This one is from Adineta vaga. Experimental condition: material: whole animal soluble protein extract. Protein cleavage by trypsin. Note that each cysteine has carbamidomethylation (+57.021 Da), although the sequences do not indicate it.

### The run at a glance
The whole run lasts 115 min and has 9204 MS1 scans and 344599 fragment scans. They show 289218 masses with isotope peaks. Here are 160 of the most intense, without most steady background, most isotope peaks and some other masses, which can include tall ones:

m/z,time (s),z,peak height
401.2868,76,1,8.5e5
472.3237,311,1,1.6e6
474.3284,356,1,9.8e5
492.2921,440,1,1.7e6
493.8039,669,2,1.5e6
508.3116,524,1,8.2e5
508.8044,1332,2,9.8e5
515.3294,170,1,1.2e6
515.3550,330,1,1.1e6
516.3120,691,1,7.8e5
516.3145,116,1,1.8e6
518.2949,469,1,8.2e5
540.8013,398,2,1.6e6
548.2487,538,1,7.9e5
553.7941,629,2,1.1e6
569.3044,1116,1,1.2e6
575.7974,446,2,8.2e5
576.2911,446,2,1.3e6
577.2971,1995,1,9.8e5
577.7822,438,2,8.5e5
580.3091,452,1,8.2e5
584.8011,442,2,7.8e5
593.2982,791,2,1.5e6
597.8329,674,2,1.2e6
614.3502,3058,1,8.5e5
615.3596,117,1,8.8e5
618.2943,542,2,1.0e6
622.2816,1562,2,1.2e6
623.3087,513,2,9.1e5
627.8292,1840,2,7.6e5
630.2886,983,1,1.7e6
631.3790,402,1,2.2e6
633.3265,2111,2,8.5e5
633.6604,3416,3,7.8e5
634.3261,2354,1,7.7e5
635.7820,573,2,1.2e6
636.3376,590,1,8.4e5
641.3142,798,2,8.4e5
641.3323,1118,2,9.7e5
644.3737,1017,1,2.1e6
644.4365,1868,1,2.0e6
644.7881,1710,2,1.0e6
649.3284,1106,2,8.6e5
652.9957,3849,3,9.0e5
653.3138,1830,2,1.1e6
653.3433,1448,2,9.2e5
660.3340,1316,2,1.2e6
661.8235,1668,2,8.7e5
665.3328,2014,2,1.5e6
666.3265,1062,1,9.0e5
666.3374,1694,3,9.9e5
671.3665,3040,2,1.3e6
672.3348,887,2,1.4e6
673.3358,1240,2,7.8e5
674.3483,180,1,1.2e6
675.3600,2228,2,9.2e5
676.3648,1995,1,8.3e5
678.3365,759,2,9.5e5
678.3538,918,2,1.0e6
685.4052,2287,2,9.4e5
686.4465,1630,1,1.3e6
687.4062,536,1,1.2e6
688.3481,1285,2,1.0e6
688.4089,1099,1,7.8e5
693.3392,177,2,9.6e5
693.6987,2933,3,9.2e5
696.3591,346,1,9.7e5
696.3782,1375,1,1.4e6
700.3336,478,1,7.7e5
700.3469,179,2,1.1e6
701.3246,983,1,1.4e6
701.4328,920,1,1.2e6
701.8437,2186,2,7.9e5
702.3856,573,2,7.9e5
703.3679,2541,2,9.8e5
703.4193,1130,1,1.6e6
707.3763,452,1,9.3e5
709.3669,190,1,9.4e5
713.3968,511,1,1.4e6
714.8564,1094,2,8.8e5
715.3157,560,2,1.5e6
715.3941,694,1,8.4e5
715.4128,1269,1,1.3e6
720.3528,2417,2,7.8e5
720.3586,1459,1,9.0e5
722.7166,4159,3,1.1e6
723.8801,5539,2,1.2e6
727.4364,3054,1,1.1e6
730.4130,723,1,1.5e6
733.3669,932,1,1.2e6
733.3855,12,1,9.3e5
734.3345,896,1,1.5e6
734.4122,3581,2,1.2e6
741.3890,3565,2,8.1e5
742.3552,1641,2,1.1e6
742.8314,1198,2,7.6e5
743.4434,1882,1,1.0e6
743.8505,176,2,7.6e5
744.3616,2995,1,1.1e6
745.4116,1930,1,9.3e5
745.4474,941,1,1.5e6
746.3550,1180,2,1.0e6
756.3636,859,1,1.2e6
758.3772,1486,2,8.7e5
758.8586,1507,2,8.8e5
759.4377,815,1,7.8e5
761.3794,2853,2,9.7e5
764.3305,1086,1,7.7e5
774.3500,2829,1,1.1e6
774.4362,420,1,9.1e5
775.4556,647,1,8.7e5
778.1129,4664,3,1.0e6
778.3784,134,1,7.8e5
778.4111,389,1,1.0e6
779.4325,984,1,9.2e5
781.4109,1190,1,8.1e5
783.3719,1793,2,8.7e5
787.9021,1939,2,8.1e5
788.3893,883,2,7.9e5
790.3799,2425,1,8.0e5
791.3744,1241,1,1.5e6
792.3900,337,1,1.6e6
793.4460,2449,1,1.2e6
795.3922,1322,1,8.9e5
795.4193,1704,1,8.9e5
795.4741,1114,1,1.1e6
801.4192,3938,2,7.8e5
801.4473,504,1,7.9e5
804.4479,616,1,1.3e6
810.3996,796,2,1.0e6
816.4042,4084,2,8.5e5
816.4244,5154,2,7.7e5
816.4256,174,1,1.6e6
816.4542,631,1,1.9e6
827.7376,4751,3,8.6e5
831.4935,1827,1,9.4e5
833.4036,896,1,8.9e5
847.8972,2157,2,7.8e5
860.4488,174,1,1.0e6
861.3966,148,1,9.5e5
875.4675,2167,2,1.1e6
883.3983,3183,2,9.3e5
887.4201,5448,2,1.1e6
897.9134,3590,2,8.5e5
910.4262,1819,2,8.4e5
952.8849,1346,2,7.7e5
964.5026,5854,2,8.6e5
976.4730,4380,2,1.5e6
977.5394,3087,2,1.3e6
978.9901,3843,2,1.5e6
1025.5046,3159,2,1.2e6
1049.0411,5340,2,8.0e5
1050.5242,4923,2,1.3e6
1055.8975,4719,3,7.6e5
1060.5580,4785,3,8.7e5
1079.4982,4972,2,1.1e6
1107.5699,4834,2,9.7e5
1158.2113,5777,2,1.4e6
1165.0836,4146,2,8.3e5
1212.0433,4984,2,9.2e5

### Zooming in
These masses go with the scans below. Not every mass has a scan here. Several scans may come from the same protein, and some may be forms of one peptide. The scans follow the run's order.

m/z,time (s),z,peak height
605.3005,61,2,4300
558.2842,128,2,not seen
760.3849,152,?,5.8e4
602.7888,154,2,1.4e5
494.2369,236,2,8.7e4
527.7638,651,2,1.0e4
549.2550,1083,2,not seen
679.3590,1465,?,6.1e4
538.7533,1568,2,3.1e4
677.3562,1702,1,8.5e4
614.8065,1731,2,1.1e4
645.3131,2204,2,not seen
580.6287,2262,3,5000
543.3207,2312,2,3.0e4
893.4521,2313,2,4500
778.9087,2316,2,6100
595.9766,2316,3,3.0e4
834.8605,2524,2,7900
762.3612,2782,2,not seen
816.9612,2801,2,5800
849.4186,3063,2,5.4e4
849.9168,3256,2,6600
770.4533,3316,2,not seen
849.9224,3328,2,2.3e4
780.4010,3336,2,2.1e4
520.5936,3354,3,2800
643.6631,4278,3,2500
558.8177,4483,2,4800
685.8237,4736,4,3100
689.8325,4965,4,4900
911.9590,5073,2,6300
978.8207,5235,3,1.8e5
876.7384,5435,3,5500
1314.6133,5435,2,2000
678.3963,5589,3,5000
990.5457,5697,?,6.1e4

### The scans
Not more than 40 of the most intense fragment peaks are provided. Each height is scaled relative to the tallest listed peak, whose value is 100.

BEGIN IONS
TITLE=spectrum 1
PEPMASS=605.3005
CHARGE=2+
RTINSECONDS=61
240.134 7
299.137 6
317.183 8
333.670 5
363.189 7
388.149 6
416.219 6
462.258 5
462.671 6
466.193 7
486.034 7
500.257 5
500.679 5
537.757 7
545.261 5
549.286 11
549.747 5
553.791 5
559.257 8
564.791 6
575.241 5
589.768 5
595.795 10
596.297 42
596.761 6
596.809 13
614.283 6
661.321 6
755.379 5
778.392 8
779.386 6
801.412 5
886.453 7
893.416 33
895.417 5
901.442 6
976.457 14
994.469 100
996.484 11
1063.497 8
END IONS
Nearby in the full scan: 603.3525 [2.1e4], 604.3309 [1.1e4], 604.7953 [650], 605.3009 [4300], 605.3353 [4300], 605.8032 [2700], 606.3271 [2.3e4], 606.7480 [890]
Assignments:
y3	363.189
y4	462.258
y5	549.286
y7	778.392
y8	893.416
y9	994.469
b3	317.183
b6	661.321
b10	1063.497
y9-H2O	976.457
parent-H2O++	596.297
internal-TQSV	416.219
Putative IDs:
- SKTDTQSVTDK (secure)

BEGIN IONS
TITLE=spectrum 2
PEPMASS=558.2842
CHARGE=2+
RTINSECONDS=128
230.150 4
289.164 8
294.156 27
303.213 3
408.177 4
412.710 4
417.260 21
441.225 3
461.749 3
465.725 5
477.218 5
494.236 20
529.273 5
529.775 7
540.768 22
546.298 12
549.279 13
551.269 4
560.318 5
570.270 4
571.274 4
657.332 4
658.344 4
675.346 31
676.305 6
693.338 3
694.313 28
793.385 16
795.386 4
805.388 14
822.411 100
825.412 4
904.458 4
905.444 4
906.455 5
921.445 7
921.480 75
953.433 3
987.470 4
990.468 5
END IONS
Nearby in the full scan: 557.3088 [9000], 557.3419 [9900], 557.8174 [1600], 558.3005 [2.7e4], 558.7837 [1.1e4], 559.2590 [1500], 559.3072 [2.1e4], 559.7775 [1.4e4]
Assignments:
y2	303.213
y3	417.260
y4	546.298
y5	675.346
y6	822.411
y7	921.480
y8++	529.775
b3	294.156
b4	441.225
b5	570.270
y4-NH3	529.273
y5-H2O	657.332
y6-NH3	805.388
y7-NH3	904.458
parent-H2O++	549.279
Putative IDs:
- GHVFEENRK (secure)

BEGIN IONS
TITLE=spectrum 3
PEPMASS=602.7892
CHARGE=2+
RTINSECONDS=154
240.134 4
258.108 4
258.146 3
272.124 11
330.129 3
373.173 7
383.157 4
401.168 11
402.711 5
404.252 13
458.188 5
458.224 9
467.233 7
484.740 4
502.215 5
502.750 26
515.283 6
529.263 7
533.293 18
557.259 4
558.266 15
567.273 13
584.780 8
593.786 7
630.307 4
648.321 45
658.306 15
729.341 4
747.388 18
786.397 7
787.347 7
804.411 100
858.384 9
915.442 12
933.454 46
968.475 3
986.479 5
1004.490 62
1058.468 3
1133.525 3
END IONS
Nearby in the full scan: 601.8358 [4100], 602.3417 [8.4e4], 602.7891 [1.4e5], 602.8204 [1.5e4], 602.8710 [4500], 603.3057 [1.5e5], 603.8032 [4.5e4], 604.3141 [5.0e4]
Assignments:
y3	404.252
y4	533.293
y5	648.321
y6	747.388
y7	804.411
y7++	402.711
y8	933.454
y8++	467.233
y9	1004.490
y9++	502.750
y10	1133.525
y10++	567.273
b3	272.124
b4	401.168
b5	458.188
b6	557.259
b10	1058.468
y2-H2O	258.146
y4-H2O	515.283
y5-H2O	630.307
y7-H2O	786.397
y8-H2O	915.442
y8-H2O++	458.224
y9-H2O	986.479
y10-H2O++	558.266
b4-H2O	383.157
a4	373.173
a6	529.263
parent-H2O++	593.786
internal-AEG	258.108
internal-EAE	330.129
internal-DEKE	502.215
Putative IDs:
- AEAEGVDEKEK (secure)

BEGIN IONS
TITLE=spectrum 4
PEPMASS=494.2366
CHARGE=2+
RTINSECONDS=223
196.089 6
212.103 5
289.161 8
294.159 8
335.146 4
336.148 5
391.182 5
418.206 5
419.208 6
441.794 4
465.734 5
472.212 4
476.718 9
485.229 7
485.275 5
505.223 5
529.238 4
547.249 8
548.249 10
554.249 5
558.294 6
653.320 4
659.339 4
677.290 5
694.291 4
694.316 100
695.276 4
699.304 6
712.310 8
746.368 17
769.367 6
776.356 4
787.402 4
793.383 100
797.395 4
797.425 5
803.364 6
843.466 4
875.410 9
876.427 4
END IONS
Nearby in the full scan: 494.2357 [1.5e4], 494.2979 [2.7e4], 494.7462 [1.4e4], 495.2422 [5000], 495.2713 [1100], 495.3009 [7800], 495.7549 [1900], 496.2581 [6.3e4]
Compared with scan 2, this peptide measures about 128.10 Da lighter. Shared peaks include scan 2's b3. Moved by the same mass: that scan's y3 to 289.161 (y2 here), y4 to 418.206 (y3 here), y5 to 547.249 (y4 here), y6 to 694.316 (y5 here), y7 to 793.383 (y6 here).
Assignments:
y2	289.161
y3	418.206
y4	547.249
y5	694.316
y6	793.383
y7++	465.734
b3	294.159
b6	699.304
y4-H2O	529.238
y5-NH3	677.290
y6-NH3	776.356
parent-H2O++	485.229
Putative IDs:
- GHVFEENR (secure)

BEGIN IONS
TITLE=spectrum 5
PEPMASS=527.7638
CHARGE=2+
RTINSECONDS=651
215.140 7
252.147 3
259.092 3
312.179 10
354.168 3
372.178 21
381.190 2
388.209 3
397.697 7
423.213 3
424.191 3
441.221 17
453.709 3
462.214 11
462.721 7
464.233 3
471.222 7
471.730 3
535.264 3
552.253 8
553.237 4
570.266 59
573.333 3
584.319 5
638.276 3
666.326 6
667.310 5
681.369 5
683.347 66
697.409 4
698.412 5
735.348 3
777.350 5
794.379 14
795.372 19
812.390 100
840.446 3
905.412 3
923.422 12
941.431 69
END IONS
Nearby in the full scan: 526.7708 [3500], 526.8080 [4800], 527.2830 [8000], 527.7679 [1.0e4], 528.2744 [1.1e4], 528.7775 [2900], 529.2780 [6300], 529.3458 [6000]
Assignments:
y2	312.179
y3	441.221
y4	570.266
y5	683.347
y6	812.390
y7	941.431
y7++	471.222
b3	372.178
y3-H2O	423.213
y3-NH3	424.191
y4-H2O	552.253
y4-NH3	553.237
y5-NH3	666.326
y6-H2O	794.379
y6-NH3	795.372
y6-H2O++	397.697
y7-H2O	923.422
y7-H2O++	462.214
b3-H2O	354.168
a2	215.140
internal-EE	259.092
Putative IDs:
- IEELEEHR (secure)

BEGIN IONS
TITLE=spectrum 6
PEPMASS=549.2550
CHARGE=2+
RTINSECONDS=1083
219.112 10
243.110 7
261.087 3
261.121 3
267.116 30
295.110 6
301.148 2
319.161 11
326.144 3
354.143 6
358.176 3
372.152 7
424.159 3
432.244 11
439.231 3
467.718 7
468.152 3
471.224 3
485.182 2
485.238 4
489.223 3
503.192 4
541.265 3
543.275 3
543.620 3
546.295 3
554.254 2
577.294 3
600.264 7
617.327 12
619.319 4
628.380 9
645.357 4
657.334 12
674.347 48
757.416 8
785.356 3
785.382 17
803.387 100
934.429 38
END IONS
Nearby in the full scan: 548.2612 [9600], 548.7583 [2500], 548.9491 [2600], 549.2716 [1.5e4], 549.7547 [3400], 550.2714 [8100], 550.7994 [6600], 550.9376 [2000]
Assignments:
y3	319.161
y4	432.244
y6	617.327
y7	674.347
y8	803.387
y9	934.429
y9++	467.718
b2	295.110
y3-H2O	301.148
y5-NH3	543.275
y8-H2O	785.382
a2	267.116
internal-GGQ	243.110
internal-EGGQ	372.152
Putative IDs:
- YMEGGQIDGK (secure)

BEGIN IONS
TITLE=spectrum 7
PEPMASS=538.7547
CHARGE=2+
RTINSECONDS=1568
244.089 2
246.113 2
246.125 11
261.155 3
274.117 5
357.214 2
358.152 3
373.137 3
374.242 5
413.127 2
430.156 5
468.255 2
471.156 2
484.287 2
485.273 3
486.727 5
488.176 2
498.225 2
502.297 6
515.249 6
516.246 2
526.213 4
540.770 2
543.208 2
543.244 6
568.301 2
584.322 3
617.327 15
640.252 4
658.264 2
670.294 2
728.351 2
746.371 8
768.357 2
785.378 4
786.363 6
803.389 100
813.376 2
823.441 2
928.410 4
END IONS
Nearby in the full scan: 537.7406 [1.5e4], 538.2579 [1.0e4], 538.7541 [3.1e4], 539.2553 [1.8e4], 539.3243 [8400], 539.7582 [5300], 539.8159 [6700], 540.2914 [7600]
Assignments:
y2	261.155
y3	374.242
y4	502.297
y5	617.327
y6	746.371
y7	803.389
b2	274.117
y3-NH3	357.214
y4-H2O	484.287
y4-NH3	485.273
y6-H2O	728.351
y7-H2O	785.378
y7-NH3	786.363
y8-NH3++	486.727
a2	246.125
internal-EDQ	373.137
internal-GEDQ	430.156
internal-WGED	488.176
Putative IDs:
- SWGEDQLNK (secure)

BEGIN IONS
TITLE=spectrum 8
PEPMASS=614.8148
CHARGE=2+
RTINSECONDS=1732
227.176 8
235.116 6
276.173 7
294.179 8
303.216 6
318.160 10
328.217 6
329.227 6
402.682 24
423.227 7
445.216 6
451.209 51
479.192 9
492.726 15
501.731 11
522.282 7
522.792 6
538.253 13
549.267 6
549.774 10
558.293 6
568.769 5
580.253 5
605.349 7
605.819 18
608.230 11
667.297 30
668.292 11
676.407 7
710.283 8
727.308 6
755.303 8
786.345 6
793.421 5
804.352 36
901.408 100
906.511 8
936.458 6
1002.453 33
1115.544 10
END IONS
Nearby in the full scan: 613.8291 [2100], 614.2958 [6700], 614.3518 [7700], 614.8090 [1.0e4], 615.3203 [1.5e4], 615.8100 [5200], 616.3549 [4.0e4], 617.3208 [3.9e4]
Assignments:
y2	294.179
y3	423.227
y4	538.253
y5	667.297
y6	804.352
y6++	402.682
y7	901.408
y7++	451.209
y8	1002.453
y8++	501.731
y9	1115.544
b2	227.176
y2-H2O	276.173
y6-H2O	786.345
y8-H2O++	492.726
y9-H2O++	549.267
parent-H2O++	605.819
internal-PHED	479.192
internal-PHEDE	608.230
internal-PHEDEF	755.303
Putative IDs:
- ILTPHEDEFK (secure)

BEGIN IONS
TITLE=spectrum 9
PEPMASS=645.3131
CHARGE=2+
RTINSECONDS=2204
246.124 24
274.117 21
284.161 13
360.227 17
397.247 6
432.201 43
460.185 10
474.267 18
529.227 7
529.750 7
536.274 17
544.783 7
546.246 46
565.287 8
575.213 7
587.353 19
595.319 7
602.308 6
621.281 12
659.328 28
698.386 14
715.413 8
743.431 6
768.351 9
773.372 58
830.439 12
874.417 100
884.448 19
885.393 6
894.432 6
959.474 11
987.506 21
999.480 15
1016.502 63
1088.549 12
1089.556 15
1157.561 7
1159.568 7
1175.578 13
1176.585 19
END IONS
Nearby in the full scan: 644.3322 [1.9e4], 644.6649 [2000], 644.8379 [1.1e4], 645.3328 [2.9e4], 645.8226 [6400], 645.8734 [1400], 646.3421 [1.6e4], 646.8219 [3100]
Compared with scan 7, this peptide measures about 213.12 Da heavier. Recurring here: that scan's b2. Moved by the same mass: scan 7's y2 to 474.267 (y4 here), y3 to 587.353 (y5 here), y4 to 715.413 (y6 here), y5 to 830.439 (y7 here), y6 to 959.474 (y8 here).
Assignments:
y3	360.227
y4	474.267
y5	587.353
y6	715.413
y7	830.439
y8	959.474
y9	1016.502
b2	274.117
b4	460.185
b5	575.213
b9++	529.750
b10	1157.561
y6-NH3	698.386
y9-NH3	999.480
a2	246.124
Putative IDs:
- SWGEDQLNKVN (secure)

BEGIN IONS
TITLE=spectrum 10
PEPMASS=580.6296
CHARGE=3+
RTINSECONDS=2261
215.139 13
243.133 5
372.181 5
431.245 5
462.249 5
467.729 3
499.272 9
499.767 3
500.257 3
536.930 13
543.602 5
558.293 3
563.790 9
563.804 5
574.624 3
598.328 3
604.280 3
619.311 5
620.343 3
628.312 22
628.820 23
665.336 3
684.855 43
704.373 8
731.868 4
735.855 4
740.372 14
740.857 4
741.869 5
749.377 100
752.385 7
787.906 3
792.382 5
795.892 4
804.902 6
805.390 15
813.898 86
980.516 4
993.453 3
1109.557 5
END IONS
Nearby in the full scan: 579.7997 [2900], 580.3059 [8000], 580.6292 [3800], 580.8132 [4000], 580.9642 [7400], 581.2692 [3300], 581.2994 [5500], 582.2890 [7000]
Assignments:
y3	462.249
y5	704.373
y7++	499.272
y8++	563.790
y9++	628.312
y10++	684.855
y11++	749.377
y12++	813.898
b2	243.133
b3	372.181
y7-NH3	980.516
y8-NH3	1109.557
y9-H2O++	619.311
y11-H2O++	740.372
y11-NH3++	740.857
y12-H2O++	804.902
y12-NH3++	805.390
a2	215.139
parent-H2O+++	574.624
y9++ isotope	628.820
Putative IDs:
- IEELEEHRIETWR (secure)

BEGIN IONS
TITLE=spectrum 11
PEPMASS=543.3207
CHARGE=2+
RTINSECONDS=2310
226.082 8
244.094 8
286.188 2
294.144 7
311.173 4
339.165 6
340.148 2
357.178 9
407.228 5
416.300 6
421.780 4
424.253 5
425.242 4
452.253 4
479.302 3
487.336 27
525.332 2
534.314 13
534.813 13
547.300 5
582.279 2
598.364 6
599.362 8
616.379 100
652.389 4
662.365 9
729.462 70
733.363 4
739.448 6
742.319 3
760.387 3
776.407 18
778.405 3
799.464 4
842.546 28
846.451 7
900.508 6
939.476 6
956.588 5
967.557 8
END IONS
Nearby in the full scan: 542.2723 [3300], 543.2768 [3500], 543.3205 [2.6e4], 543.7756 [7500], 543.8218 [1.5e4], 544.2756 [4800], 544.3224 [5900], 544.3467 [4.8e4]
Assignments:
y3	416.300
y4	487.336
y5	616.379
y6	729.462
y7	842.546
y7++	421.780
y8	956.588
b2	244.094
b3	357.178
y2-NH3	286.188
y5-H2O	598.364
y5-NH3	599.362
b2-H2O	226.082
b3-H2O	339.165
b3-NH3	340.148
b4-H2O	452.253
b5-NH3	582.279
parent-H2O++	534.314
parent-NH3++	534.813
Putative IDs:
- ENLIEALKR (secure)

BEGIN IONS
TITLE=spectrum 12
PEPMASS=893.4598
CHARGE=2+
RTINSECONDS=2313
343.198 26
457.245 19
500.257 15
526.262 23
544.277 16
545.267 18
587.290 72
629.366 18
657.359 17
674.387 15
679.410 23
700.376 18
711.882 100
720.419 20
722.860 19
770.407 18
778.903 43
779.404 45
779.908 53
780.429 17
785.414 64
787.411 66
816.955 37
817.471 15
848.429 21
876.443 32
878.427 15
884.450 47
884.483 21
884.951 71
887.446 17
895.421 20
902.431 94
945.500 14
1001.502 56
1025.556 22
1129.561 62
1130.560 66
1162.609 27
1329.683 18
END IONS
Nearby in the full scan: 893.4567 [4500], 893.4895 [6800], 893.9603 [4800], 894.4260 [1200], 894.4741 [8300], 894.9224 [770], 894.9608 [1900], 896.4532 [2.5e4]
Assignments:
y4	500.257
y5	587.290
y6	700.376
y7	787.411
y8	902.431
y9	1001.502
y10	1129.561
y12	1329.683
y14++	778.903
b3	343.198
b4	457.245
b5	544.277
b6	657.359
b7	785.414
b8	884.483
b5-H2O	526.262
a6	629.366
parent-H2O++	884.450
parent-NH3++	884.951
y14++ isotope	779.404
y14++ 2nd isotope	779.908
y10 isotope	1130.560
Putative IDs:
- TQLNSLQVDSLSSTHR (secure)

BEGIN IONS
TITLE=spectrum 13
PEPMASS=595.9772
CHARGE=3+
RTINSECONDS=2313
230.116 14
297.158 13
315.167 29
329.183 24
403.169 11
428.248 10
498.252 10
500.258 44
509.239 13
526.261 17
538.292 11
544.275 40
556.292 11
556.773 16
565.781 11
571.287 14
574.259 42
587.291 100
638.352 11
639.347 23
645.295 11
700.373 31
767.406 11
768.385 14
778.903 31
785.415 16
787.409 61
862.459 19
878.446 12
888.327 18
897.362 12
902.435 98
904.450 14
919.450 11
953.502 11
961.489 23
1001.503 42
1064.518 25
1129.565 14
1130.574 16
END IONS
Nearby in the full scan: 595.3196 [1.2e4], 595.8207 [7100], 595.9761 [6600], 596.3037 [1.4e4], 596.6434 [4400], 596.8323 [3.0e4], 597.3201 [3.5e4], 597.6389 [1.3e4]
The same neutral mass as scan 12, at another charge and at about the same time. Recurring here: scan 12's y4, y5, y6, y7, y8, y9, y10 and y14++.
Assignments:
y4	500.258
y5	587.291
y6	700.373
y7	787.409
y8	902.435
y9	1001.503
y10	1129.565
y14++	778.903
b2	230.116
b5	544.275
b7	785.415
y10-NH3++	556.773
b5-H2O	526.261
b6-H2O	639.347
b7-H2O	767.406
b7-NH3	768.385
internal-LNS-H2O	297.158
internal-LNS	315.167
internal-SLQ	329.183
internal-LNSL	428.248
y10 isotope	1130.574
Putative IDs:
- TQLNSLQVDSLSSTHR (secure)

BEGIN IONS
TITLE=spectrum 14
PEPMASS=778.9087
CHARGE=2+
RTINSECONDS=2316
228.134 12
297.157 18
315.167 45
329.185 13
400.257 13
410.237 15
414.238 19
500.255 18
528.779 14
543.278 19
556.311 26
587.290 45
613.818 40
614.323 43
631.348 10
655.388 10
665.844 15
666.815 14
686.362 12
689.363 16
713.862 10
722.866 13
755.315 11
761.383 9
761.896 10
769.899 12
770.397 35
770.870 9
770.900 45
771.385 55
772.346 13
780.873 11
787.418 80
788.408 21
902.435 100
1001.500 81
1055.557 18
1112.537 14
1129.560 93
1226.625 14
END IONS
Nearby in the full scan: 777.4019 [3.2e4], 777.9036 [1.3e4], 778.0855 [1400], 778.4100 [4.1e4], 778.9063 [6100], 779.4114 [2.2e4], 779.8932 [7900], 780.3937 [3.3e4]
Relative to scan 12, the neutral mass is about 229.10 Da lighter. Shared peaks include that scan's y4, y5, y7, y8, y9 and y10. Shifted by that mass: scan 12's b5 to 315.167 (b3 here), b7 to 556.311 (b5 here), b8 to 655.388 (b6 here).
Assignments:
y4	500.255
y5	587.290
y7	787.418
y8	902.435
y9	1001.500
y10	1129.560
b2	228.134
b3	315.167
b5	556.311
b6	655.388
b7	770.397
y10-NH3	1112.537
b3-H2O	297.157
b4-H2O	410.237
parent-H2O++	769.899
Putative IDs:
- LNSLQVDSLSSTHR (secure)

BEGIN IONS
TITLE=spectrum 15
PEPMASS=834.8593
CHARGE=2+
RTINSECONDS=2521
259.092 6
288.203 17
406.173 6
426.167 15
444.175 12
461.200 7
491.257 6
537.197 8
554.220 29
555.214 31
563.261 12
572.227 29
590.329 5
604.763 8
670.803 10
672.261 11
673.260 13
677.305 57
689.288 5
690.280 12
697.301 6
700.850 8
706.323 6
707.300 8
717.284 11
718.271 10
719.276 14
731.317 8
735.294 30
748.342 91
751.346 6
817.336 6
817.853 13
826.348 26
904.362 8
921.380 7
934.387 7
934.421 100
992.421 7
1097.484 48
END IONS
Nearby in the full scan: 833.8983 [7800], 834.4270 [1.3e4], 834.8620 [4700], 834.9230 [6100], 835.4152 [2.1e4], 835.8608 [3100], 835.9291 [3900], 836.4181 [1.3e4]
Assignments:
y2	288.203
y4	563.261
y5	677.305
y6	748.342
y7	934.421
y8	1097.484
b2	259.092
b4	444.175
b5	572.227
b6	735.294
b7	921.380
b8	992.421
y6-NH3	731.317
y9-NH3++	604.763
y11-NH3++	697.301
b4-H2O	426.167
b5-H2O	554.220
b5-NH3	555.214
b6-H2O	717.284
b6-NH3	718.271
b7-NH3	904.362
a6	707.300
parent-NH3++	826.348
internal-NQY	406.173
Putative IDs:
- EEANQYWANCDIR (secure)

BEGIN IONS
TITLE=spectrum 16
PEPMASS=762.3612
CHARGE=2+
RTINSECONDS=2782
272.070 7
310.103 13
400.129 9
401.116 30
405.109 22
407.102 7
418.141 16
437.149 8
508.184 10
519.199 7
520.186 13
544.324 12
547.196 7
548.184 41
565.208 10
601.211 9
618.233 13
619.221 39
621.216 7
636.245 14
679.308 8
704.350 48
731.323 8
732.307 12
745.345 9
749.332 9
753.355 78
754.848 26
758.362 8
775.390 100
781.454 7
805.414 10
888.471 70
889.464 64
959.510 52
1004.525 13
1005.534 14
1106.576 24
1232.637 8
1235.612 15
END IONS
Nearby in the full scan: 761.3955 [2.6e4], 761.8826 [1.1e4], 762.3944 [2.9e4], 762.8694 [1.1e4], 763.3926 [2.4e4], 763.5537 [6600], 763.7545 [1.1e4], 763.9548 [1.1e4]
Assignments:
y4	544.324
y5	704.350
y6	775.390
y7	888.471
y8	959.510
y9	1106.576
y10	1235.612
b3	418.141
b4	565.208
b5	636.245
b6	749.332
y6-NH3	758.362
b2-NH3	272.070
b3-H2O	400.129
b3-NH3	401.116
b4-H2O	547.196
b4-NH3	548.184
b5-H2O	618.233
b5-NH3	619.221
b6-H2O	731.323
b6-NH3	732.307
parent-H2O++	753.355
internal-CEF	437.149
internal-CEFA	508.184
Putative IDs:
- QCEFALACQQLR (secure)

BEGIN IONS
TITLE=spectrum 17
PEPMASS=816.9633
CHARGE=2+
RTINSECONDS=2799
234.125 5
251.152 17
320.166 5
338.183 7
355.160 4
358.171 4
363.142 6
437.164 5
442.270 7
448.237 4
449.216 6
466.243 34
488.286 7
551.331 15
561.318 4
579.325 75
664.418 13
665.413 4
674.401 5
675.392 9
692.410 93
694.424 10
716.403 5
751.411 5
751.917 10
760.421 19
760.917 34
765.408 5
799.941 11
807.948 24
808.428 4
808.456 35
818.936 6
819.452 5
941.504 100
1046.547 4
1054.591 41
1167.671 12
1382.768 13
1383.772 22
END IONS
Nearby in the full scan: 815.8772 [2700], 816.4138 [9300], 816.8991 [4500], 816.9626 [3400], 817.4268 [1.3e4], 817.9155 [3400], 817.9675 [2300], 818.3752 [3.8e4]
Assignments:
y4	488.286
y6	716.403
y8	941.504
y9	1054.591
y10	1167.671
y12	1382.768
y13++	760.421
b2	251.152
b3	338.183
b4	466.243
b5	579.325
b6	692.410
b9	1046.547
y3-NH3	358.171
y13-H2O++	751.411
b3-H2O	320.166
b4-H2O	448.237
b4-NH3	449.216
b5-H2O	561.318
b6-H2O	674.401
b6-NH3	675.392
a5	551.331
a6	664.418
parent-H2O++	807.948
parent-NH3++	808.456
internal-PQE	355.160
internal-SQLL	442.270
y13++ isotope	760.917
Putative IDs:
- LHSQLLPQEVIAER (secure)

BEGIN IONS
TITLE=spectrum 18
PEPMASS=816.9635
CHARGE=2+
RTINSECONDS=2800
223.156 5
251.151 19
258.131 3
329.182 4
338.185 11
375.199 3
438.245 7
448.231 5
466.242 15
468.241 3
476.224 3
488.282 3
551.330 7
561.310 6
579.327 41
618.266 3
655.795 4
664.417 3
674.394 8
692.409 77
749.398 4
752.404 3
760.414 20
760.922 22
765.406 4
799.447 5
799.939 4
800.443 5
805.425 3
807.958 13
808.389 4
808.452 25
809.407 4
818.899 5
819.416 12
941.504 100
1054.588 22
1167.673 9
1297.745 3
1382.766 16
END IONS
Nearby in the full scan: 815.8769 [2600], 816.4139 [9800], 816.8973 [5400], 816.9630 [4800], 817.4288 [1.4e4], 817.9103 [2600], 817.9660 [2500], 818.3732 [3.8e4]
The same precursor as scan 17 and at about the same time. Shared peaks include scan 17's b5, b6, y4, y8, y9, y10, y12 and y13++.
Assignments:
y3	375.199
y4	488.282
y8	941.504
y9	1054.588
y10	1167.673
y12	1382.766
y13++	760.414
b2	251.151
b3	338.185
b4	466.242
b5	579.327
b6	692.409
b4-H2O	448.231
b5-H2O	561.310
b6-H2O	674.394
a2	223.156
a4	438.245
a5	551.330
a6	664.417
parent-H2O++	807.958
parent-NH3++	808.452
internal-SQL	329.182
y13++ isotope	760.922
Putative IDs:
- LHSQLLPQEVIAER (secure)

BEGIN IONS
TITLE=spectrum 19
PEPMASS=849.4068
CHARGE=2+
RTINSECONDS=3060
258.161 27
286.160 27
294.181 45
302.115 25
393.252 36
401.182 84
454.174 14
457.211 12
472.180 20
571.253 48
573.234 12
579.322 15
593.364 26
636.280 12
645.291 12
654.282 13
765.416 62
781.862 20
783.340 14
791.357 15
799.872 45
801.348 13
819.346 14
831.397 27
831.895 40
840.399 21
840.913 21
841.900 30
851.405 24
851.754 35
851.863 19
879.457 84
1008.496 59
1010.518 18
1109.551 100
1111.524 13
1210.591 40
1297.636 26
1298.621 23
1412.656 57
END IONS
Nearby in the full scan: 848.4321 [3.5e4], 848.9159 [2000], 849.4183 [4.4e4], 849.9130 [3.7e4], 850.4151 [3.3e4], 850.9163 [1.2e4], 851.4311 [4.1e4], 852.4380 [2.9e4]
Assignments:
y2	294.181
y3	393.252
y5	593.364
y7	765.416
y8	879.457
y9	1008.496
y10	1109.551
y11	1210.591
y12	1297.636
y13	1412.656
y14++	799.872
b2	286.160
b3	401.182
b7	819.346
y14-NH3++	791.357
b5-H2O	571.253
b7-H2O	801.348
a2	258.161
parent-H2O++	840.399
internal-WD	302.115
Putative IDs:
- VWDSTTENGDTVVFK (secure)

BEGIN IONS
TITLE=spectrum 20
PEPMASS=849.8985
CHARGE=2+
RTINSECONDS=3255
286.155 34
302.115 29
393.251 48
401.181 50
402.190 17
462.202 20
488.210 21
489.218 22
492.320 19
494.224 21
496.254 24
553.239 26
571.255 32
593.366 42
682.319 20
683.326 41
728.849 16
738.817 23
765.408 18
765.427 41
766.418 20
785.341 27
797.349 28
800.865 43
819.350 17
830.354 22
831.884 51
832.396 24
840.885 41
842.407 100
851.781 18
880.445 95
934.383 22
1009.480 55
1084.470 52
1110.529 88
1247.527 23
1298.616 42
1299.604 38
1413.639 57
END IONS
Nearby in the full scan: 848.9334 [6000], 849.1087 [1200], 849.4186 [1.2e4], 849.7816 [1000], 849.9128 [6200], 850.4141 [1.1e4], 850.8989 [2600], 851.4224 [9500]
Relative to scan 19, the neutral mass is about 0.98 Da heavier. Recurring here: scan 19's b2, b3, b7, y3, y5 and y7. Moved by the same mass: that scan's y8 to 880.445, y9 to 1009.480, y10 to 1110.529, y12 to 1298.616, y13 to 1413.639.
Assignments:
y3	393.251
y4	492.320
y5	593.366
y7	765.408
y8	880.445
y9	1009.480
y10	1110.529
y12	1298.616
y13	1413.639
b2	286.155
b3	401.181
b4	488.210
b7	819.350
b8	934.383
b5-H2O	571.255
parent-H2O++	840.885
internal-WD	302.115
Putative IDs:
- VWDSTTEN[Deamidated]GDTVVFK (secure)

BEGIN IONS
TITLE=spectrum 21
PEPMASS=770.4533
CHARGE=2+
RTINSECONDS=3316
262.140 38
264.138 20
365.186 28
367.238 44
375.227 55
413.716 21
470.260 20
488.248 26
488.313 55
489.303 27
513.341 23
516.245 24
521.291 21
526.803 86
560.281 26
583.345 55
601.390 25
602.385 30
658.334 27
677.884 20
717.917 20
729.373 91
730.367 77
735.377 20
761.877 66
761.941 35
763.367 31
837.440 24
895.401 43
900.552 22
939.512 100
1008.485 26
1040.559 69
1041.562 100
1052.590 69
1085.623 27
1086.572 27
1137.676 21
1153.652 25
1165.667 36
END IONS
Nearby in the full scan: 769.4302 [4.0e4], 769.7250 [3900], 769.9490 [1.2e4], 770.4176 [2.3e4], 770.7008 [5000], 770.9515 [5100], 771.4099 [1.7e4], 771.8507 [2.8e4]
Assignments:
y2	262.140
y3	375.227
y4	488.313
y5	601.390
b6	658.334
b7	729.373
b7++	365.186
b8++	413.716
b9	939.512
b9++	470.260
b10	1052.590
b10++	526.803
b11	1165.667
b11++	583.345
a11	1137.676
parent-NH3++	761.941
Putative IDs:
- RPVSSMAPLIIIDK (probable)

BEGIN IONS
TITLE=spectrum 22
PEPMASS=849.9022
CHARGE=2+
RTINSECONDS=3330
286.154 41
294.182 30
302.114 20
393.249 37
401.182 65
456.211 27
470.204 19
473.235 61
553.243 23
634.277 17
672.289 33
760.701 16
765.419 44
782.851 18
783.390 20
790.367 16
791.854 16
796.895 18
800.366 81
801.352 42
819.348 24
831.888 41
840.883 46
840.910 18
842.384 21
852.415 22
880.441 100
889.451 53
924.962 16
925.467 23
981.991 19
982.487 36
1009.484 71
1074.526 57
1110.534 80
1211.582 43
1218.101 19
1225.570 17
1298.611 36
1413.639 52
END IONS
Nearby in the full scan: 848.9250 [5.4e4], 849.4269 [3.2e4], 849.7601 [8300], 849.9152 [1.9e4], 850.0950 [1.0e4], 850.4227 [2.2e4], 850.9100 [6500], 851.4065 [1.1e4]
Same precursor as scan 20. The peaks in common include that scan's b7, y3, y7, y8, y9, y10, y12 and y13.
Assignments:
y2	294.182
y3	393.249
y7	765.419
y8	880.441
y9	1009.484
y10	1110.534
y11	1211.582
y12	1298.611
y13	1413.639
y14++	800.366
b2	286.154
b3	401.182
b7	819.348
y14-NH3++	791.854
b4-H2O	470.204
b7-H2O	801.352
parent-H2O++	840.883
internal-WD	302.114
Putative IDs:
- VWDSTTEN[Deamidated]GDTVVFK (secure)

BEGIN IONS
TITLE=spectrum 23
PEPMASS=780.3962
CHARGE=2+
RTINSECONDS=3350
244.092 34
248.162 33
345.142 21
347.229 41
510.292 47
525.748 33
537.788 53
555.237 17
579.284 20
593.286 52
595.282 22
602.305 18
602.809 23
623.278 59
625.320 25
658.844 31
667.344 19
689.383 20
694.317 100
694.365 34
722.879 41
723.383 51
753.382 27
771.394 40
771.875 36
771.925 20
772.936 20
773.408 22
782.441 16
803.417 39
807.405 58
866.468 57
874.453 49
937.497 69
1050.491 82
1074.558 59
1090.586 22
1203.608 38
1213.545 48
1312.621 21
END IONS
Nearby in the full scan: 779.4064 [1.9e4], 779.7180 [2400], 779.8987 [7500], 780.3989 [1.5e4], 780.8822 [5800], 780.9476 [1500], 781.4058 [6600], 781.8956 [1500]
Assignments:
y2	248.162
y3	347.229
y4	510.292
y5	625.320
y6	753.382
y7	866.468
y8	937.497
y9	1074.558
y9++	537.788
y10	1203.608
y10++	602.305
y11++	658.844
y12++	694.365
y13++	722.879
b3	244.092
b6	623.278
b7	694.317
b8	807.405
b10	1050.491
b10++	525.748
b11	1213.545
b12	1312.621
a6	595.282
parent-H2O++	771.394
parent-NH3++	771.875
y10++ isotope	602.809
y13++ isotope	723.383
Putative IDs:
- DGAIEHAIQDYVTK (secure)

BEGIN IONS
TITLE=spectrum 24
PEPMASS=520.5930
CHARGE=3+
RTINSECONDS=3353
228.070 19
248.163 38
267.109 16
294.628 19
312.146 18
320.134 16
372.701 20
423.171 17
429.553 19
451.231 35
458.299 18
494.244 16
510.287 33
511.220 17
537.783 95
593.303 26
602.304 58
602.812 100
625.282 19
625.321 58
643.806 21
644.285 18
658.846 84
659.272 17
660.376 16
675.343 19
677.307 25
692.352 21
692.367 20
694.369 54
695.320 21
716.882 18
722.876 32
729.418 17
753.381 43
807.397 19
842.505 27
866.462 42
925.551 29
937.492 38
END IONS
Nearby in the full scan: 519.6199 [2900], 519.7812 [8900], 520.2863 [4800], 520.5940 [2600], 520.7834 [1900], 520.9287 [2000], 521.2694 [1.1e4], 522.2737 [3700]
The same neutral mass as scan 23, at another charge and at about the same time. Shared peaks include that scan's y6, y7, y8, y9++, y10++, y11++, y12++ and y13++.
Assignments:
y2	248.163
y4	510.287
y5	625.321
y6	753.381
y7	866.462
y8	937.492
y9++	537.783
y10++	602.304
y11++	658.846
y12++	694.369
y13++	722.876
b6++	312.146
b8	807.397
y10-H2O++	593.303
internal-EH	267.109
internal-AIEH	451.231
Putative IDs:
- DGAIEHAIQDYVTK (secure)

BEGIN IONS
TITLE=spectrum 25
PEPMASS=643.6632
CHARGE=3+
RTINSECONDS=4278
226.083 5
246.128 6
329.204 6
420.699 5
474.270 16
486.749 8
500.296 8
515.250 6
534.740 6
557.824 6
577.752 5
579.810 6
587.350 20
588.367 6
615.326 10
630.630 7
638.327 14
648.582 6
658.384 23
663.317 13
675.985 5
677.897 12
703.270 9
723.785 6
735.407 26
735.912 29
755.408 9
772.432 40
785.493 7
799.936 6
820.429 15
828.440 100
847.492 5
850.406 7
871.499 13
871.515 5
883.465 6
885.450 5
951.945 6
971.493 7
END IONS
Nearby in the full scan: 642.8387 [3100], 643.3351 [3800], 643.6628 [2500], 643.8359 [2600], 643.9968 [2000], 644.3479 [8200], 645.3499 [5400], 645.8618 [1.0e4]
Assignments:
y4	474.270
y5	587.350
y6	658.384
y7	772.432
y8	871.499
y9++	500.296
y12++	677.897
y13++	735.407
y14++	799.936
y15++	828.440
b6	703.270
y7-NH3	755.408
b12-NH3++	663.317
a2	246.128
y13++ isotope	735.912
Putative IDs:
- SWGEDQLNKVNALLDAR (secure)

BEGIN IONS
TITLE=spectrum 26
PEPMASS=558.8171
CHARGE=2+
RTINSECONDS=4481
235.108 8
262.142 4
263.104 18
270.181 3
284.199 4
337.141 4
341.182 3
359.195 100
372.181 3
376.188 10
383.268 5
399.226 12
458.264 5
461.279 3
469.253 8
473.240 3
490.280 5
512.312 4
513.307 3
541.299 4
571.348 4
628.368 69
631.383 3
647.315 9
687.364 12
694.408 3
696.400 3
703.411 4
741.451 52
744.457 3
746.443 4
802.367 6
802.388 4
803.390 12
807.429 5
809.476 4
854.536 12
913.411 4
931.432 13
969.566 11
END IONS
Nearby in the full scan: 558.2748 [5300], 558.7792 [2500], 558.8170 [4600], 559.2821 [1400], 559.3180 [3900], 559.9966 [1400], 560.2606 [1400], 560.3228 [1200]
Assignments:
y2	262.142
y3	359.195
y4	458.264
y5	571.348
y6	628.368
y7	741.451
y8	854.536
y9	969.566
b2	263.104
b3	376.188
y3-H2O	341.182
a2	235.108
internal-GLV	270.181
internal-IIG	284.199
internal-IGLV	383.268
internal-DIIG	399.226
Putative IDs:
- FDIIGLVPDK (secure)

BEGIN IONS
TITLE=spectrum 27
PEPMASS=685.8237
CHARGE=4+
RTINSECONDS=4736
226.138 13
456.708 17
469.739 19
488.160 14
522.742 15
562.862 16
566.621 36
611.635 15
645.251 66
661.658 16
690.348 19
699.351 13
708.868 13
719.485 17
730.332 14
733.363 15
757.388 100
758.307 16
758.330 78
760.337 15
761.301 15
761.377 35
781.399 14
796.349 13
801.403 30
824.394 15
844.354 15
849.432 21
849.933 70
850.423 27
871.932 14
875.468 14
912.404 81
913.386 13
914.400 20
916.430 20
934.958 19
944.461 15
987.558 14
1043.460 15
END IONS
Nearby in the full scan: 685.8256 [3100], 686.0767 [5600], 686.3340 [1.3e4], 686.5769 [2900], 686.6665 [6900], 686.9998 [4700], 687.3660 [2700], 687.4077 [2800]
Assignments:
y5	690.348
y6	761.377
y8	987.558
y11++	708.868
y12++	757.388
y14++	849.432
y14+++	566.621
y17+++	661.658
y18+++	699.351
b5	645.251
b6	758.330
b8	912.404
b8++	456.708
b9	1043.460
y16-NH3++	934.958
a6	730.332
Putative IDs:
- DFNHMIPGMPSPNWEIIAEEERK (probable)

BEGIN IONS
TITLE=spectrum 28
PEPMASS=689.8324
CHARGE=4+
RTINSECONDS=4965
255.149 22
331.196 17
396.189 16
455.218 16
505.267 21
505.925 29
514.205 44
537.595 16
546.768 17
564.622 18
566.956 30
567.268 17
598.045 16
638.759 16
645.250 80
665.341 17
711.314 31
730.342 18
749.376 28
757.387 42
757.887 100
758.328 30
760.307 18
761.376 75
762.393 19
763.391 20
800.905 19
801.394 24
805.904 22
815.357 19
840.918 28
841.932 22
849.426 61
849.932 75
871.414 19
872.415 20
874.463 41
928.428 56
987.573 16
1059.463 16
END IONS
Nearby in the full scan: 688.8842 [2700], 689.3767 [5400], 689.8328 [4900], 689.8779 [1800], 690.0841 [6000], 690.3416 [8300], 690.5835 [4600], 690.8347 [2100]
Relative to scan 27, this peptide measures about 16.03 Da heavier. Recurring here: scan 27's b5, b6, y6, y12++ and y14++.
Assignments:
y6	761.376
y7	874.463
y12++	757.387
y12+++	505.267
y13++	800.905
y14++	849.426
b4	514.205
b5	645.250
b6	758.328
y14-NH3++	840.918
internal-PSPN	396.189
internal-PSPNWE	711.314
y14++ isotope	849.932
Putative IDs:
- DFNHMIPGM[Oxidation]PSPNWEIIAEEERK (probable)

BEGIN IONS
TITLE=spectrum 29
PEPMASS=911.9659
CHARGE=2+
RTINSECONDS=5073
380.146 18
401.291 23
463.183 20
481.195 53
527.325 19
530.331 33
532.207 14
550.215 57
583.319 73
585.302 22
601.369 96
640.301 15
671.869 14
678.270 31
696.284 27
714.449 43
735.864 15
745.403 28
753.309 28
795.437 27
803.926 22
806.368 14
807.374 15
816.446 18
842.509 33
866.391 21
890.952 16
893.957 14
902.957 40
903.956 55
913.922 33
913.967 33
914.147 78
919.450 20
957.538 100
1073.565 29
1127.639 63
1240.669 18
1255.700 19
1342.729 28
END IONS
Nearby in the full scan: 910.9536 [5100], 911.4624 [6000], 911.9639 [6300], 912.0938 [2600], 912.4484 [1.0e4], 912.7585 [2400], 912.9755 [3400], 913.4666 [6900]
Assignments:
y3	401.291
y4	530.331
y5	601.369
y6	714.449
y7	842.509
y8	957.538
y10	1127.639
y11	1255.700
y12	1342.729
y12++	671.869
y14++	803.926
b3	380.146
b4	481.195
b6	696.284
b7	753.309
b8	866.391
b4-H2O	463.183
b5-H2O	550.215
b6-H2O	678.270
parent-H2O++	902.957
Putative IDs:
- TDYTSQGIDQLAELIR (favoured)

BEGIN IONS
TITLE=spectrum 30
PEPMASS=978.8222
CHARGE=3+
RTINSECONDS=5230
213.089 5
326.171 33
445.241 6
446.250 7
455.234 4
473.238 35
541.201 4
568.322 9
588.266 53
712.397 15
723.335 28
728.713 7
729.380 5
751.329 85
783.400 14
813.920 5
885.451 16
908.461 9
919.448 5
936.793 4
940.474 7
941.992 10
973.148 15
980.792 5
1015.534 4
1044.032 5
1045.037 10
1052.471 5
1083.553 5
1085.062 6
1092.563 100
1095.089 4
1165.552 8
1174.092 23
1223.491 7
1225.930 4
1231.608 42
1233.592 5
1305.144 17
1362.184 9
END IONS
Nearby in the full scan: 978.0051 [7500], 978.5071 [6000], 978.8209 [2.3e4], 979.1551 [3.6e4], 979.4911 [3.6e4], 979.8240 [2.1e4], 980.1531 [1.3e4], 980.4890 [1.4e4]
Assignments: -
Putative IDs: no peptide assigned

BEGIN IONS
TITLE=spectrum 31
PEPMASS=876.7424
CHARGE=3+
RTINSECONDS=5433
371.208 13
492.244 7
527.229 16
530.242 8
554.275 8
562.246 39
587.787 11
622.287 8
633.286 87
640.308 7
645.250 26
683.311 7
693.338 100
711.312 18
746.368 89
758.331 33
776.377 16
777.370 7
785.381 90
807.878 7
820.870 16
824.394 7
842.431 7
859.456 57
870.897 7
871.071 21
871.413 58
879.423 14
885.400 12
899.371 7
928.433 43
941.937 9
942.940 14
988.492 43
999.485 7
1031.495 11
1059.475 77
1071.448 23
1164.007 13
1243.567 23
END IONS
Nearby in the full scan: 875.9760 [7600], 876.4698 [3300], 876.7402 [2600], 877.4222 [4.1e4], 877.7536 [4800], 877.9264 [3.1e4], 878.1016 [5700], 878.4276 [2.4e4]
Relative to scan 28, this peptide measures about 128.10 Da lighter. The peaks in common include scan 28's b5 and b6. Moved by the same mass, divided by the ion's charge: scan 28's y6 to 633.286 (y5 here), y7 to 746.368 (y6 here), y12++ to 693.338 (y11++ here), y14++ to 785.381 (y13++ here).
Assignments:
y4	562.246
y5	633.286
y6	746.368
y7	859.456
y8	988.492
y9++	587.787
y11++	693.338
y13++	785.381
b5	645.250
b6	758.331
y7-NH3	842.431
y13-H2O++	776.377
parent-NH3+++	871.071
internal-PNWE	527.229
internal-PNWEI	640.308
internal-PSPNWE	711.312
parent-NH3+++ isotope	871.413
Putative IDs:
- DFNHMIPGM[Oxidation]PSPNWEIIAEEER (probable)

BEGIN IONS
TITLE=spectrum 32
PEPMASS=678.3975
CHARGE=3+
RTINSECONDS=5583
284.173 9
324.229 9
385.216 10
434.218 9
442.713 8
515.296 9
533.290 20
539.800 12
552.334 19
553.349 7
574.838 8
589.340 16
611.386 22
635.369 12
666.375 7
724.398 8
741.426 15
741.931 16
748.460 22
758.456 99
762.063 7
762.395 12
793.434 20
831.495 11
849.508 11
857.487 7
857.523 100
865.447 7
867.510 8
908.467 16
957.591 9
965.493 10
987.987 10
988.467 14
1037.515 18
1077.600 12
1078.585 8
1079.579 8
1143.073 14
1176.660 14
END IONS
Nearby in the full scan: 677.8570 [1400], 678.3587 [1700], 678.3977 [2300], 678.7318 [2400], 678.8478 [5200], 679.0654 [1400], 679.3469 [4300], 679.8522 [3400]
Assignments:
y2	284.173
y3	385.216
y5	611.386
y6	758.456
y7	857.523
y13++	741.426
b3	324.229
b5	552.334
b7	748.460
b8	849.508
b10	1077.600
b11	1176.660
b8-H2O	831.495
y13++ isotope	741.931
Putative IDs:
- LPIIDPVTNNVVFILTHK (probable)

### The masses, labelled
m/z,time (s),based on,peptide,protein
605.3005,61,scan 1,SKTDTQSVTDK,CBS domain-containing protein (A0A814HF59)
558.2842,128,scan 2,GHVFEENRK,Exonuclease domain-containing protein (A0A813WLC2)
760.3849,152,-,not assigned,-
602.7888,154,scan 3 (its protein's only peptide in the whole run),AEAEGVDEKEK,VWFA domain-containing protein (A0A815RS48) (rests on one peptide)
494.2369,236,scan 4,GHVFEENR,Exonuclease domain-containing protein (A0A813WLC2)
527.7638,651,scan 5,IEELEEHR,CBS domain-containing protein (A0A814HF59)
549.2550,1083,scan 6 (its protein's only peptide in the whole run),YMEGGQIDGK,RRM domain-containing protein (A0A813WV27) (rests on one peptide)
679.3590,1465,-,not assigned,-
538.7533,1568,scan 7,SWGEDQLNK,HAT C-terminal dimerisation domain-containing protein (A0A814ZER7)
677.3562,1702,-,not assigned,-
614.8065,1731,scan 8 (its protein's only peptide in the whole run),ILTPHEDEFK,ATP-dependent (S)-NAD(P)H-hydrate dehydratase (A0A814KCT5) (rests on one peptide)
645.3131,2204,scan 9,SWGEDQLNKVN,HAT C-terminal dimerisation domain-containing protein (A0A814ZER7)
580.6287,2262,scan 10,IEELEEHRIETWR,CBS domain-containing protein (A0A814HF59)
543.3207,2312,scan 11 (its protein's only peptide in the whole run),ENLIEALKR,RRM domain-containing protein (A0A815M763) (rests on one peptide)
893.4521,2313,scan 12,TQLNSLQVDSLSSTHR,C-CAP/cofactor C-like domain-containing protein (A0A815AWZ3)
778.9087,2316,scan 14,LNSLQVDSLSSTHR,C-CAP/cofactor C-like domain-containing protein (A0A815AWZ3)
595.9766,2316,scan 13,TQLNSLQVDSLSSTHR,C-CAP/cofactor C-like domain-containing protein (A0A815AWZ3)
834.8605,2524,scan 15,EEANQYWANCDIR,a variant or close relative of Uncharacterized protein (A0A814PM83)
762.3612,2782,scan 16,QCEFALACQQLR,C-CAP/cofactor C-like domain-containing protein (A0A815AWZ3)
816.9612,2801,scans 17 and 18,LHSQLLPQEVIAER,Uncharacterized protein (A0A814PM83)
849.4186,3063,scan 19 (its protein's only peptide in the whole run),VWDSTTENGDTVVFK,Aldose 1-epimerase (A0A814N7M6) (rests on one peptide)
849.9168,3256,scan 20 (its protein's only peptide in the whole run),VWDSTTEN[Deamidated]GDTVVFK,Aldose 1-epimerase (A0A814N7M6) (rests on one peptide)
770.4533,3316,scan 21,RPVSSMAPLIIIDK,Uncharacterized protein (A0A814PM83)
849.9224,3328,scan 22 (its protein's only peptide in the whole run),VWDSTTEN[Deamidated]GDTVVFK,Aldose 1-epimerase (A0A814N7M6) (rests on one peptide)
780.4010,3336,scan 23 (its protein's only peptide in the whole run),DGAIEHAIQDYVTK,Uncharacterized protein (A0A815RN48) (rests on one peptide)
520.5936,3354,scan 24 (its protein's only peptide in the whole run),DGAIEHAIQDYVTK,Uncharacterized protein (A0A815RN48) (rests on one peptide)
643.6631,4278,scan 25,SWGEDQLNKVNALLDAR,HAT C-terminal dimerisation domain-containing protein (A0A814ZER7)
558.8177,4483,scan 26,FDIIGLVPDK,a variant or close relative of CBS domain-containing protein (A0A814HF59)
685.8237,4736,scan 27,DFNHMIPGMPSPNWEIIAEEERK,C-CAP/cofactor C-like domain-containing protein (A0A815AWZ3)
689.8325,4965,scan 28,DFNHMIPGM[Oxidation]PSPNWEIIAEEERK,C-CAP/cofactor C-like domain-containing protein (A0A815AWZ3)
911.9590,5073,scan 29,TDYTSQGIDQLAELIR (uncertain),-
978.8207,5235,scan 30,not assigned,-
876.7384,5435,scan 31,DFNHMIPGM[Oxidation]PSPNWEIIAEEER,C-CAP/cofactor C-like domain-containing protein (A0A815AWZ3)
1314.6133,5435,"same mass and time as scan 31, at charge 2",DFNHMIPGM[Oxidation]PSPNWEIIAEEER,C-CAP/cofactor C-like domain-containing protein (A0A815AWZ3)
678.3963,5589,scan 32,LPIIDPVTNNVVFILTHK,CBS domain-containing protein (A0A814HF59)
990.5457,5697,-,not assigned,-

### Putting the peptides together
- Scans 1, 5, 10, 26 and 32: 5 peptides of CBS domain-containing protein (XAT740_LOCUS13598, A0A814HF59, Adineta ricciae) or of its close relatives.
- Scans 2 and 4: 2 peptides of Exonuclease domain-containing protein (EDS130_LOCUS7459, A0A813WLC2, Adineta ricciae). These scans cover residues 199-207 of its 208 residues.
- Scans 7, 9 and 25: 3 peptides of HAT C-terminal dimerisation domain-containing protein (QVE165_LOCUS27971, A0A814ZER7, Adineta steineri). These scans cover residues 33-49 of its 459 residues.
- Scans 12, 13, 14, 16, 27, 28 and 31: 5 peptides of C-CAP/cofactor C-like domain-containing protein (EDS130_LOCUS23204, A0A815AWZ3, Adineta ricciae). These scans cover residues 114-129, 232-243 and 301-323 of its 328 residues.
- Scans 15, 17, 18 and 21: 3 peptides of Uncharacterized protein (XAT740_LOCUS18710, A0A814PM83, Adineta ricciae) or of its close relatives.